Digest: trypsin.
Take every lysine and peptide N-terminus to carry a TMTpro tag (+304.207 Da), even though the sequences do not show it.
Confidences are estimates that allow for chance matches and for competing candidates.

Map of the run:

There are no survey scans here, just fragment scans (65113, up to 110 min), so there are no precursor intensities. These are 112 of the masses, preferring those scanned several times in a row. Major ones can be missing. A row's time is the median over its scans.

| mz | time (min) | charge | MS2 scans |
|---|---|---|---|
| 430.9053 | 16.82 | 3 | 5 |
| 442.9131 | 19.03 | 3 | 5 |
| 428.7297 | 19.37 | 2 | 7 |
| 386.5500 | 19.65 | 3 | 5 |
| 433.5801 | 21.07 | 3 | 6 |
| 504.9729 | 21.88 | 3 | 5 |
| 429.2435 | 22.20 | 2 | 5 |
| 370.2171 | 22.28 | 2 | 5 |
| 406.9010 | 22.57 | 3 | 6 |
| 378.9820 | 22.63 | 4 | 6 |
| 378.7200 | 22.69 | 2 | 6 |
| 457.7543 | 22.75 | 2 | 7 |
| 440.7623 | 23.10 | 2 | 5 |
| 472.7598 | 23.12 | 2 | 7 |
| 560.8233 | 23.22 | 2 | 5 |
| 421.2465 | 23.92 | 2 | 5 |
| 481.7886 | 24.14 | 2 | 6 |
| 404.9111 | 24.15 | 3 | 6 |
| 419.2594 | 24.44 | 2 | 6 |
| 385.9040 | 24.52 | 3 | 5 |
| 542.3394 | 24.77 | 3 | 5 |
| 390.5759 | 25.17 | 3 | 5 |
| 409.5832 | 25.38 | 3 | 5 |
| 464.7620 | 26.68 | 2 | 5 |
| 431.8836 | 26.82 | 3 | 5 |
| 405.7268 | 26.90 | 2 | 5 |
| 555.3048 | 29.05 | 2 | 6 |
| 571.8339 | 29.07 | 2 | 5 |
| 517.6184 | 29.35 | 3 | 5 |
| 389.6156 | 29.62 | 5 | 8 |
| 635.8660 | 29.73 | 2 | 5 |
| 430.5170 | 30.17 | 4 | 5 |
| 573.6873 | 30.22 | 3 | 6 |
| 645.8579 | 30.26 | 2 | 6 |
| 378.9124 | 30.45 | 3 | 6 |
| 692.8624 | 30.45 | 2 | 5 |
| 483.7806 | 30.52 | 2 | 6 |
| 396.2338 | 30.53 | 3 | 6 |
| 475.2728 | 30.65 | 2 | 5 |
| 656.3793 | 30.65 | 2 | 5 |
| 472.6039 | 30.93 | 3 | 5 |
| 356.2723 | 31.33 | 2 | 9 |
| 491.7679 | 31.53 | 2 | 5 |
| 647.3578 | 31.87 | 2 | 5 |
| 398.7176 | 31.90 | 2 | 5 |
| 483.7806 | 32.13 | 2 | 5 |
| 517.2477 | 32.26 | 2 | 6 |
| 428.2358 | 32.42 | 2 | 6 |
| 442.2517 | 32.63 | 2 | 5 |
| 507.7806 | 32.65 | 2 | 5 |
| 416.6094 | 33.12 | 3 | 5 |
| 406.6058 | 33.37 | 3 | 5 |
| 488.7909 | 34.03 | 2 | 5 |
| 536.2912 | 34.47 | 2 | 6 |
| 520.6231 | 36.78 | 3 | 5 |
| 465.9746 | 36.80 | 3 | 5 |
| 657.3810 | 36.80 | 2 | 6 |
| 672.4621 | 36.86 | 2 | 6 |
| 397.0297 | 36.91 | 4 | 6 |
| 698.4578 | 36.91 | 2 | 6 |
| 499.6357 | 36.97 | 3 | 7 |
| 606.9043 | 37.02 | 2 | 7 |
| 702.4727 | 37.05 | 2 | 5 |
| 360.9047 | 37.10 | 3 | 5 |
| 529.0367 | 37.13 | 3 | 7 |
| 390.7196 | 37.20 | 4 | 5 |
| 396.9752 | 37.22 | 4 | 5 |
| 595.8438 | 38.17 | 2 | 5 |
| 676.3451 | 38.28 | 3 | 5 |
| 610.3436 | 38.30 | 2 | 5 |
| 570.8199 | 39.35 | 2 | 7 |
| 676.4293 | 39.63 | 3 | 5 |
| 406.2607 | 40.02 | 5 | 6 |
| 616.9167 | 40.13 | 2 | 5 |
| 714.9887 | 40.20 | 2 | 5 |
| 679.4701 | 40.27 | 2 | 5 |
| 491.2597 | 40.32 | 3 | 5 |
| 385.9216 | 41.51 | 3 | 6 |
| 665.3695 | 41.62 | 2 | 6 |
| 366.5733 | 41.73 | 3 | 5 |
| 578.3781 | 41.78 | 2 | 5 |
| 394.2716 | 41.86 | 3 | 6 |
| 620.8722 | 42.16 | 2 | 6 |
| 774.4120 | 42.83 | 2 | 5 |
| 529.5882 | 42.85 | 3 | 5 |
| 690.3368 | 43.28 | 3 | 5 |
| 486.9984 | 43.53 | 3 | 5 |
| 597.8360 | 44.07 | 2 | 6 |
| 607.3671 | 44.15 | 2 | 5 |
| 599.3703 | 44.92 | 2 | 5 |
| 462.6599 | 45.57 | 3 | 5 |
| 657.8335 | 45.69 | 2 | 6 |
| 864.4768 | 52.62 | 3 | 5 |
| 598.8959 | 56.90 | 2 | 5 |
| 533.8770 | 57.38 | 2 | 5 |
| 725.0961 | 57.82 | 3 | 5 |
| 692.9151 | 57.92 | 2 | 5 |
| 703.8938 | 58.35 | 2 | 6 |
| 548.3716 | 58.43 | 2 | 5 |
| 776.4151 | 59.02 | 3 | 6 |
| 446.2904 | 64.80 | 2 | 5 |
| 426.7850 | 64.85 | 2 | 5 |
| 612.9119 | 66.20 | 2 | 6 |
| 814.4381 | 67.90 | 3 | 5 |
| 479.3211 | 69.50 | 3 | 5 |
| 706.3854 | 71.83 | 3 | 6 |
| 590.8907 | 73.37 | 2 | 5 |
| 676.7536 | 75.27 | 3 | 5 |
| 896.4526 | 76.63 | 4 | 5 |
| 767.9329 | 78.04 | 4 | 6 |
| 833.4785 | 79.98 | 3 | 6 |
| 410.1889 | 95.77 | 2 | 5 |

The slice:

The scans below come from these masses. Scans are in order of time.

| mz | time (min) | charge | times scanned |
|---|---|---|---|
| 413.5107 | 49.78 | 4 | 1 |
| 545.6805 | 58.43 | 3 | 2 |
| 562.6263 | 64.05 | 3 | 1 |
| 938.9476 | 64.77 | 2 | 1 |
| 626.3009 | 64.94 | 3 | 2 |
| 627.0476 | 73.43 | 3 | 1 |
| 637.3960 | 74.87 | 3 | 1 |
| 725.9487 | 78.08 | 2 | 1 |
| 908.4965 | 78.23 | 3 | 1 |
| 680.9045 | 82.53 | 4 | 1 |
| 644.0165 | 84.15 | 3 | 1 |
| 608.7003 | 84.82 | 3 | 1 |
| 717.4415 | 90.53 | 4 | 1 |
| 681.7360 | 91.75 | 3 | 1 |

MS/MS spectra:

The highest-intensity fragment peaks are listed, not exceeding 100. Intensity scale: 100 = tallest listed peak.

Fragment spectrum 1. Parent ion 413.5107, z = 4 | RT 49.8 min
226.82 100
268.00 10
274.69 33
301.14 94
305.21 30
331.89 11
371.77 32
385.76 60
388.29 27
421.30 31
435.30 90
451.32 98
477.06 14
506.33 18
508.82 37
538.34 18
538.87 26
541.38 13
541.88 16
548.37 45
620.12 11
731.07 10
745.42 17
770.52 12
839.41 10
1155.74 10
Matched peaks: 451.32 [y1+] | 548.37 [y2+] | 274.69 [y2++] | 770.52 [b4+] | 385.76 [b4++] | 435.30 [b5++] | 508.82 [b6++] | 305.21 [intact tag]
ID: RPLVVM[+15.9949]SPK
Est. probability: 99%

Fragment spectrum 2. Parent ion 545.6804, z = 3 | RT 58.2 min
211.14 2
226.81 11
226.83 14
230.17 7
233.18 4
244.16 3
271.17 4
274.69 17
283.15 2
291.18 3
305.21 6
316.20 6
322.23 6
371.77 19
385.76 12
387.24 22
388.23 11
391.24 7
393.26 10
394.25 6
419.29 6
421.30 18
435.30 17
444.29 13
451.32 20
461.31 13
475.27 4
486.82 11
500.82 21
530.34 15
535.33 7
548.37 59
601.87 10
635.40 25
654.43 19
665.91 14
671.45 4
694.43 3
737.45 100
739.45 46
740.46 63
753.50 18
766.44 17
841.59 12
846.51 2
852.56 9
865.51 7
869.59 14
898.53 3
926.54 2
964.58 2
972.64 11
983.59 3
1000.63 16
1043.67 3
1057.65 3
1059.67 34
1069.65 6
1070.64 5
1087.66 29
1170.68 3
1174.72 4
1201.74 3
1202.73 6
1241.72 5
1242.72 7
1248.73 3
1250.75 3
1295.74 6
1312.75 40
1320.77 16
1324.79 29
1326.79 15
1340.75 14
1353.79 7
Compared with scan 1, this peptide measures about 15.99 Da lighter. The peaks in common include scan 1's b4++, b5++, y1+, y2+ and y2++. Shifted by that mass, divided by the ion's charge: scan 1's b6++ to 500.82.
Matched peaks: 451.32 [y1+] | 548.37 [y2+] | 274.69 [y2++] | 635.40 [y3+] | 766.44 [y4+] | 865.51 [y5+] | 964.58 [y6+] | 1174.72 [y8+] | 461.31 [b1+] | 671.45 [b3+] | 385.76 [b4++] | 869.59 [b5+] | 435.30 [b5++] | 1000.63 [b6+] | 500.82 [b6++] | 1087.66 [b7+] | 271.17 [b2-NH3++] | 654.43 [b3-NH3+] | 753.50 [b4-NH3+] | 852.56 [b5-NH3+] | 983.59 [b6-NH3+] | 1069.65 [b7-H2O+] | 1070.64 [b7-NH3+] | 535.33 [b7-H2O++] | 841.59 [a5+] | 972.64 [a6+] | 1059.67 [a7+] | 305.21 [intact tag]
ID: RPLVVMSPK
Est. probability: 99%

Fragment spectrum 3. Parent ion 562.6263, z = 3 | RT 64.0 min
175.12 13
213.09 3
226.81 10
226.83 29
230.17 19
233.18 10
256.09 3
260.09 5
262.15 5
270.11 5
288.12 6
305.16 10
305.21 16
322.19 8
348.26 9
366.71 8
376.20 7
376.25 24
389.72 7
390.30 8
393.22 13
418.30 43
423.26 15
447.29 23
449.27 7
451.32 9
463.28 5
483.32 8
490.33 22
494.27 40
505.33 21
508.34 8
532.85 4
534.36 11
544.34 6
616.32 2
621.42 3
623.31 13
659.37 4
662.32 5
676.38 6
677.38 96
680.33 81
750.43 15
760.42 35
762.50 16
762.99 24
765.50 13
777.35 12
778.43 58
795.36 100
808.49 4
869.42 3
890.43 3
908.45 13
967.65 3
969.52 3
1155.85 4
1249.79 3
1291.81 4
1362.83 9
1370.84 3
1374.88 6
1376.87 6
Matched peaks: 175.12 [y1+] | 322.19 [y2+] | 393.22 [y3+] | 494.27 [y4+] | 623.31 [y5+] | 680.33 [y6+] | 795.36 [y7+] | 908.45 [y8+] | 418.30 [b1+] | 505.33 [b2+] | 677.38 [b4+] | 778.43 [b5+] | 305.16 [y2-NH3+] | 376.20 [y3-NH3+] | 662.32 [y6-H2O+] | 777.35 [y7-H2O+] | 890.43 [y8-H2O+] | 544.34 [b3-H2O+] | 659.37 [b4-H2O+] | 760.42 [b5-H2O+] | 390.30 [a1+] | 534.36 [a3+] | 750.43 [a5+] | 260.09 [internal SGD] | 270.11 [internal GET-H2O] | 288.12 [internal GET] | 305.21 [intact tag]
ID: LSGDTLDGETAFR
Est. probability: 99%

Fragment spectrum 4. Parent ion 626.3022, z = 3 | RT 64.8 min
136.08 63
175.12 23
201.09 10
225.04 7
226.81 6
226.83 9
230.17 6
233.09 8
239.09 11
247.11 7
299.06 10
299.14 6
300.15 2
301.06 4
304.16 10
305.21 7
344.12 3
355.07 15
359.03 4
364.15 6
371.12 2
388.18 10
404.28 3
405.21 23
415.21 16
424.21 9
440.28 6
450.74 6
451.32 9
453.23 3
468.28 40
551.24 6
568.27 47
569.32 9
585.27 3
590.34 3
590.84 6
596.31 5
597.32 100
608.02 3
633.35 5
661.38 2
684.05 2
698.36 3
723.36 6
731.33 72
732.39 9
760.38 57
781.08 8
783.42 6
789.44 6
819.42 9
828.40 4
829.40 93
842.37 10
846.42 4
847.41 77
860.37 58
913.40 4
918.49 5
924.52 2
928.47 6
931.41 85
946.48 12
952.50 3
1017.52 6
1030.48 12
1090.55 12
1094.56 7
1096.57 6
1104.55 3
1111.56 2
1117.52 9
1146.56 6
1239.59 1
Matched peaks: 175.12 [y1+] | 304.16 [y2+] | 405.21 [y3+] | 568.27 [y4+] | 731.33 [y5+] | 860.37 [y6+] | 931.41 [y7+] | 1030.48 [y8+] | 1117.52 [y9+] | 468.28 [b1+] | 597.32 [b2+] | 760.38 [b3+] | 847.41 [b4+] | 946.48 [b5+] | 1017.52 [b6+] | 1146.56 [b7+] | 388.18 [y3-NH3+] | 551.24 [y4-NH3+] | 842.37 [y6-H2O+] | 913.40 [y7-H2O+] | 829.40 [b4-H2O+] | 928.47 [b5-H2O+] | 440.28 [a1+] | 569.32 [a2+] | 732.39 [a3+] | 819.42 [a4+] | 918.49 [a5+] | 201.09 [internal AE] | 300.15 [internal VAE] | 364.15 [internal AEY] | 136.08 [imm(Y)] | 305.21 [intact tag]
ID: YEYSVAEYYTER
Est. probability: 99%

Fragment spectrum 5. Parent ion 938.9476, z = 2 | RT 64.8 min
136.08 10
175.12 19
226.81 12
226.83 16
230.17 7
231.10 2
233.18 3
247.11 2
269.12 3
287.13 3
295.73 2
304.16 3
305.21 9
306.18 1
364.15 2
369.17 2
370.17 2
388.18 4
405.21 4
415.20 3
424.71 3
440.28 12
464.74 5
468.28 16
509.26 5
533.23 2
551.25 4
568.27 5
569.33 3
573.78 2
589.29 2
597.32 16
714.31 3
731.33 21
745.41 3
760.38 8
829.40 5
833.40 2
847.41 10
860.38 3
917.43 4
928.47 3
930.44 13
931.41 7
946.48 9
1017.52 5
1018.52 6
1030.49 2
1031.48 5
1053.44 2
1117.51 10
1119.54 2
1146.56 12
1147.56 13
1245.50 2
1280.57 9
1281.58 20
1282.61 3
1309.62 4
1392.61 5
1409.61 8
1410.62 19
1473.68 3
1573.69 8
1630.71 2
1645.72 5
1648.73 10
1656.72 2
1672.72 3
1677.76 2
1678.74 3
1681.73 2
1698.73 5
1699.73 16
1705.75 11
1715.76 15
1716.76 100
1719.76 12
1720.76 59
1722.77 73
The same neutral mass as scan 4, in a different charge state and at about the same time. The peaks in common include that scan's y2+, y3+, y4+, y5+, y6+, y7+, y8+ and y9+.
Matched peaks: 175.12 [y1+] | 304.16 [y2+] | 405.21 [y3+] | 568.27 [y4+] | 731.33 [y5+] | 860.38 [y6+] | 931.41 [y7+] | 1030.49 [y8+] | 1117.51 [y9+] | 1280.57 [y10+] | 1409.61 [y11+] | 468.28 [b1+] | 597.32 [b2+] | 760.38 [b3+] | 847.41 [b4+] | 946.48 [b5+] | 1017.52 [b6+] | 1146.56 [b7+] | 1309.62 [b8+] | 287.13 [y2-NH3+] | 388.18 [y3-NH3+] | 551.25 [y4-NH3+] | 714.31 [y5-NH3+] | 829.40 [b4-H2O+] | 928.47 [b5-H2O+] | 440.28 [a1+] | 569.33 [a2+] | 930.44 [precursor-NH3++] | 364.15 [internal AEY] | 136.08 [imm(Y)] | 305.21 [intact tag] | 1018.52 [b6+ isotope] | 1147.56 [b7+ isotope]
ID: YEYSVAEYYTER
Est. probability: 99%

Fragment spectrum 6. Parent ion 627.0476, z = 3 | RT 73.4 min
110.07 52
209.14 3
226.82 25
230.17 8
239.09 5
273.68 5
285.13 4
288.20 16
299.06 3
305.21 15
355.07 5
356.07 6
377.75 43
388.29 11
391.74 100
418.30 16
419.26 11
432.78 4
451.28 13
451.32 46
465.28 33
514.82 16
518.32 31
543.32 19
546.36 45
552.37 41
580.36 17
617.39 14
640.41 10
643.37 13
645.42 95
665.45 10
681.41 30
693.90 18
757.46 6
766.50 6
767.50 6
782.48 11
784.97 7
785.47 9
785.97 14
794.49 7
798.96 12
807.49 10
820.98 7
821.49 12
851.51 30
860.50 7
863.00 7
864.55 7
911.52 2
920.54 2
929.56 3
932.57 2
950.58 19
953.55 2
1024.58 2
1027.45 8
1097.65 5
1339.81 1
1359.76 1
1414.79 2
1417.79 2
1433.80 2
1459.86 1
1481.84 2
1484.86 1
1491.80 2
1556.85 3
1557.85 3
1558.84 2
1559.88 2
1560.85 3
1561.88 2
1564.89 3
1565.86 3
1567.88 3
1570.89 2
Matched peaks: 451.32 [y1+] | 580.36 [y2+] | 681.41 [y3+] | 794.49 [y4+] | 851.51 [y5+] | 950.58 [y6+] | 1097.65 [y7+] | 418.30 [b1+] | 546.36 [b2+] | 645.42 [b3+] | 782.48 [b4+] | 391.74 [b4++] | 929.56 [b5+] | 465.28 [b5++] | 514.82 [b6++] | 543.32 [b7++] | 932.57 [y6-H2O+] | 285.13 [internal HF] | 110.07 [imm(H)] | 305.21 [intact tag]
ID: IQVHFVGLTEK
Est. probability: 99%

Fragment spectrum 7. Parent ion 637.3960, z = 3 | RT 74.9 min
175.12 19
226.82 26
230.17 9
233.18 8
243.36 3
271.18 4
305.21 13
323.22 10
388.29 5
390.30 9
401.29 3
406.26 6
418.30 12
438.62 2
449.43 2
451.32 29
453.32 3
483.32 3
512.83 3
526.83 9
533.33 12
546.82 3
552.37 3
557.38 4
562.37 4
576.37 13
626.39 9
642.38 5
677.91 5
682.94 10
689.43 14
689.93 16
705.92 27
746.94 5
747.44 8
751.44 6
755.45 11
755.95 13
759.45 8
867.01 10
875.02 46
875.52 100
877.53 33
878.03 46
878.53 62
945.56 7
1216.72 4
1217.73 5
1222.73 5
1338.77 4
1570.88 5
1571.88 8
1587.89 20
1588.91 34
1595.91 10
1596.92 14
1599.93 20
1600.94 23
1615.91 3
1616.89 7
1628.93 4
Matched peaks: 175.12 [y1+] | 401.29 [y3+] | 557.38 [y5+] | 759.45 [y7+] | 945.56 [y9+] | 689.43 [y10++] | 746.94 [y11++] | 418.30 [b1+] | 533.33 [b2+] | 483.32 [b3++] | 526.83 [b4++] | 576.37 [b5++] | 705.92 [b8++] | 755.45 [b9++] | 271.18 [y2-NH3+] | 390.30 [a1+] | 305.21 [intact tag] | 689.93 [y10++ isotope] | 747.44 [y11++ isotope] | 755.95 [b9++ isotope]
ID: IDKSVMAGVIIR
Est. probability: 99%

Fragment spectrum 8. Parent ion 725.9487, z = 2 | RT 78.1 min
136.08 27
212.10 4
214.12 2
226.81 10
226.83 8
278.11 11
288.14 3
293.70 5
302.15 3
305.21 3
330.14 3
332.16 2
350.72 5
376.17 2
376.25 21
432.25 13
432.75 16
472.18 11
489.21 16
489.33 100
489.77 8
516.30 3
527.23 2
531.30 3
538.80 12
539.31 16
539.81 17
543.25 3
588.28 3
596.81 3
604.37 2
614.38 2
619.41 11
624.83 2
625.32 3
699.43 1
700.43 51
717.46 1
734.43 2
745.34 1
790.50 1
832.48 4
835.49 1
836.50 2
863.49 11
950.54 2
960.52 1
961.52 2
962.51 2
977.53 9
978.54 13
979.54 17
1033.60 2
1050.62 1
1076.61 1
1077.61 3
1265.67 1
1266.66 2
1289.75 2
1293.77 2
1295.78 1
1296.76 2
Matched peaks: 619.41 [y3+] | 734.43 [y4+] | 1033.60 [y6+] | 604.37 [b2+] | 717.46 [b3+] | 832.48 [b4+] | 305.21 [intact tag]
ID: IWLDPAK
Est. probability: 90%

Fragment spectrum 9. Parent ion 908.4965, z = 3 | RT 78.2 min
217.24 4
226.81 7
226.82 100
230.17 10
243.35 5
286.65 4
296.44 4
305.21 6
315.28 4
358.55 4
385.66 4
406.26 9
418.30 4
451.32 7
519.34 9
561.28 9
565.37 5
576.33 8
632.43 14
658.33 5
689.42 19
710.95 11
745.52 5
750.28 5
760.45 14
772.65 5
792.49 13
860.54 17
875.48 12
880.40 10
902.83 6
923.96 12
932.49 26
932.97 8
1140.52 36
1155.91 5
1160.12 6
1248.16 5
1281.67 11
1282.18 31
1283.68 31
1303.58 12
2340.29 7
Matched peaks: 561.28 [y5+] | 880.40 [y8+] | 1140.52 [y10+] | 1303.58 [y11+] | 932.49 [y13++] | 406.26 [b1+] | 519.34 [b2+] | 632.43 [b3+] | 745.52 [b4+] | 860.54 [b5+] | 710.95 [b7++] | 792.49 [b8++] | 923.96 [y13-NH3++] | 902.83 [precursor-NH3+++] | 305.21 [intact tag]
ID: TLLLDQKYPYTSMGPMTR
Est. probability: 99%

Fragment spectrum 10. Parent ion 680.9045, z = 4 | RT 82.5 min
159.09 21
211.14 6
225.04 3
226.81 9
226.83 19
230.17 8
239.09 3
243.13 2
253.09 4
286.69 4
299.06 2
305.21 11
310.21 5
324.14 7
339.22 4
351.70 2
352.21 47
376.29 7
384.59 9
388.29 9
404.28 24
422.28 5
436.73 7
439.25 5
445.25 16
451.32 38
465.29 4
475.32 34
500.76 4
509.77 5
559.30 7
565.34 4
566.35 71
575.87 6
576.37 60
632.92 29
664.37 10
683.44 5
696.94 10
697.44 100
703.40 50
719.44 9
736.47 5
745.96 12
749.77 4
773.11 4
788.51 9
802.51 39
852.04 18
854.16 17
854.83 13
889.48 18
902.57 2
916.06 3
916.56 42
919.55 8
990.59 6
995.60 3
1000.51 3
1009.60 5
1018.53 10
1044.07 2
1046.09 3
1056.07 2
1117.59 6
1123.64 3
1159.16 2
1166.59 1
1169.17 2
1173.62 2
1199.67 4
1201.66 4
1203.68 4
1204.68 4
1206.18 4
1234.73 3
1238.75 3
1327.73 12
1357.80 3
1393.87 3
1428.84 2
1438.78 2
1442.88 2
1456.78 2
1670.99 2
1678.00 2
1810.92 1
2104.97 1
Matched peaks: 451.32 [y1+] | 566.35 [y2+] | 703.40 [y3+] | 352.21 [y3++] | 889.48 [y4+] | 445.25 [y4++] | 1018.53 [y5+] | 509.77 [y5++] | 1117.59 [y6+] | 559.30 [y6++] | 1327.73 [y8+] | 664.37 [y8++] | 1456.78 [y9+] | 1123.64 [y13++] | 1159.16 [y14++] | 773.11 [y14+++] | 404.28 [b1+] | 475.32 [b2+] | 719.44 [b4+] | 576.37 [b5++] | 632.92 [b6++] | 1393.87 [b7+] | 697.44 [b7++] | 745.96 [b8++] | 802.51 [b9++] | 852.04 [b10++] | 916.56 [b11++] | 1009.60 [b12++] | 436.73 [y4-NH3++] | 1000.51 [y5-H2O+] | 500.76 [y5-H2O++] | 376.29 [a1+] | 211.14 [internal PI] | 243.13 [internal IE] | 253.09 [internal HD] | 310.21 [internal PIV] | 324.14 [internal WH] | 439.25 [internal EPIV] | 919.55 [internal PFKIE] | 159.09 [imm(W)] | 305.21 [intact tag]
ID: VAPFKIEPIVEWHDK
Est. probability: 99%

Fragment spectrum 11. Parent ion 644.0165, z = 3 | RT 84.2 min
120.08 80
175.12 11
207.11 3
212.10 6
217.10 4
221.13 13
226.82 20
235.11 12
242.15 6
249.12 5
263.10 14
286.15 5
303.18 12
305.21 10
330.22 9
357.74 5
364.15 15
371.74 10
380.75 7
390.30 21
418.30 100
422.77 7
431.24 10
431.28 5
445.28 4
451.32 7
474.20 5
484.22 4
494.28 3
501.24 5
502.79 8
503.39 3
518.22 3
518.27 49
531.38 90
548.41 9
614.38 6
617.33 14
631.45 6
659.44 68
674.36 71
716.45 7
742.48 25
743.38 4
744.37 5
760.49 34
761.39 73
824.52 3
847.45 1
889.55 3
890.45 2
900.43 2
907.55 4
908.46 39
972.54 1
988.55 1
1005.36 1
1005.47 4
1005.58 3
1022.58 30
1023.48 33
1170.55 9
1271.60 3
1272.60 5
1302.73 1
Matched peaks: 175.12 [y1+] | 303.18 [y3+] | 431.24 [y4+] | 518.27 [y5+] | 617.33 [y6+] | 674.36 [y7+] | 761.39 [y8+] | 908.46 [y9+] | 1023.48 [y10+] | 1170.55 [y11+] | 1271.60 [y12+] | 418.30 [b1+] | 531.38 [b2+] | 659.44 [b3+] | 760.49 [b4+] | 907.55 [b5+] | 1022.58 [b6+] | 286.15 [y3-NH3+] | 501.24 [y5-NH3+] | 743.38 [y8-H2O+] | 744.37 [y8-NH3+] | 890.45 [y9-H2O+] | 1005.47 [y10-H2O+] | 742.48 [b4-H2O+] | 889.55 [b5-H2O+] | 390.30 [a1+] | 503.39 [a2+] | 631.45 [a3+] | 207.11 [internal FS-CO] | 217.10 [internal FS-H2O] | 221.13 [internal TF-CO] | 235.11 [internal FS] | 242.15 [internal LQ] | 249.12 [internal TF] | 263.10 [internal FD] | 364.15 [internal TFD] | 120.08 [imm(F)] | 305.21 [intact tag] | 1272.60 [y12+ isotope]
ID: ILQTFDFSGVSQGAR
Est. probability: 99%

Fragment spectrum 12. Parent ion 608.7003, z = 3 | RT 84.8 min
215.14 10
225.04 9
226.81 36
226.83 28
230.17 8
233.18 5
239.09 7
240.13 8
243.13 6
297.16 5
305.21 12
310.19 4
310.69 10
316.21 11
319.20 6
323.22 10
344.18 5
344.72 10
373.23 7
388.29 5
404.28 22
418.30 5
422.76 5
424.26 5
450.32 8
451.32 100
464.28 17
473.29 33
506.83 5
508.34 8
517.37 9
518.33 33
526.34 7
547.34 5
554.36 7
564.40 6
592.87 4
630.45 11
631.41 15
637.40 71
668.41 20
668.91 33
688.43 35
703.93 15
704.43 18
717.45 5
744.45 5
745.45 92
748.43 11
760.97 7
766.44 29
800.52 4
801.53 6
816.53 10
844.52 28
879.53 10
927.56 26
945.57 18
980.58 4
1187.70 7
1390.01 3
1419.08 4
Matched peaks: 451.32 [y1+] | 637.40 [y2+] | 319.20 [y2++] | 766.44 [y3+] | 879.53 [y4+] | 980.58 [y5+] | 404.28 [b1+] | 518.33 [b2+] | 631.41 [b3+] | 688.43 [b4+] | 745.45 [b5+] | 844.52 [b6+] | 945.57 [b7+] | 1187.70 [b9+] | 310.69 [y2-NH3++] | 748.43 [y3-H2O+] | 927.56 [b7-H2O+] | 717.45 [a5+] | 816.53 [a6+] | 215.14 [internal TL] | 243.13 [internal LE] | 344.18 [internal TLE] | 305.21 [intact tag]
ID: VNLGGVTLEWK
Est. probability: 99%

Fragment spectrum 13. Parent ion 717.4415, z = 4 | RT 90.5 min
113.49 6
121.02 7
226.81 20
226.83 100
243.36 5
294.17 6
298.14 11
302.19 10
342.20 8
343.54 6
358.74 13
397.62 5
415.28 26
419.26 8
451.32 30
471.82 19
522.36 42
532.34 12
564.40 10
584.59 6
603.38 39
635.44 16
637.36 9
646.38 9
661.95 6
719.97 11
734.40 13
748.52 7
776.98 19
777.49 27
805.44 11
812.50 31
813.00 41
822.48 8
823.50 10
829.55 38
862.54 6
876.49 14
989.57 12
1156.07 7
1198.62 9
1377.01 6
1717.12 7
Matched peaks: 451.32 [y1+] | 522.36 [y2+] | 635.44 [y3+] | 748.52 [y4+] | 661.95 [y7++] | 776.98 [y9++] | 812.50 [y10++] | 419.26 [b1+] | 532.34 [b2+] | 603.38 [b3+] | 829.55 [b5+] | 342.20 [internal LLD] | 734.40 [internal AN[+0.9840]DK] | 813.00 [y10++ isotope]
ID: NLALLLDSVAN[+0.9840]DKAALIAK
Est. probability: 90%

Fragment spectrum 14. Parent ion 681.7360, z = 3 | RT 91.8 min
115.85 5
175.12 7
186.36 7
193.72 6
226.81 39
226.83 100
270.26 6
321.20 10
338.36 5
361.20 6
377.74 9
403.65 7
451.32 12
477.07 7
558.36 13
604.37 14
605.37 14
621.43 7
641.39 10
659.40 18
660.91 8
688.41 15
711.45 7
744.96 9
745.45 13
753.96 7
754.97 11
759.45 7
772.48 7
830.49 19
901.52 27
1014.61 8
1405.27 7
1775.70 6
Matched peaks: 175.12 [y1+] | 688.41 [y5+] | 759.45 [y6+] | 830.49 [y7+] | 1014.61 [y9+] | 558.36 [b3+] | 659.40 [b4+] | 772.48 [b5+] | 641.39 [b4-H2O+]
ID: GPVTLEQLAAAPW[+3.9949]ILR
Est. probability: 85%
Competing matches: none of these - 15%

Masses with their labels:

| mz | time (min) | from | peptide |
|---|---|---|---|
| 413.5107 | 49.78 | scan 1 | RPLVVM[+15.9949]SPK |
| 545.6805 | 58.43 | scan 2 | RPLVVMSPK |
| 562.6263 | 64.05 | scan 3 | LSGDTLDGETAFR |
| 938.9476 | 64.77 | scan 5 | YEYSVAEYYTER |
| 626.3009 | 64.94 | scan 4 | YEYSVAEYYTER |
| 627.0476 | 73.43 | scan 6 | IQVHFVGLTEK |
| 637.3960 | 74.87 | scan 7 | IDKSVMAGVIIR |
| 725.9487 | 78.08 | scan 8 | IWLDPAK |
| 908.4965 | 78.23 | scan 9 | TLLLDQKYPYTSMGPMTR |
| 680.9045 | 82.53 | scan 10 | VAPFKIEPIVEWHDK |
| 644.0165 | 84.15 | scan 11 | ILQTFDFSGVSQGAR |
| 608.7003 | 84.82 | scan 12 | VNLGGVTLEWK |
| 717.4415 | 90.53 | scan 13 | NLALLLDSVAN[+0.9840]DKAALIAK |
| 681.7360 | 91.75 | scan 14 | GPVTLEQLAAAPW[+3.9949]ILR |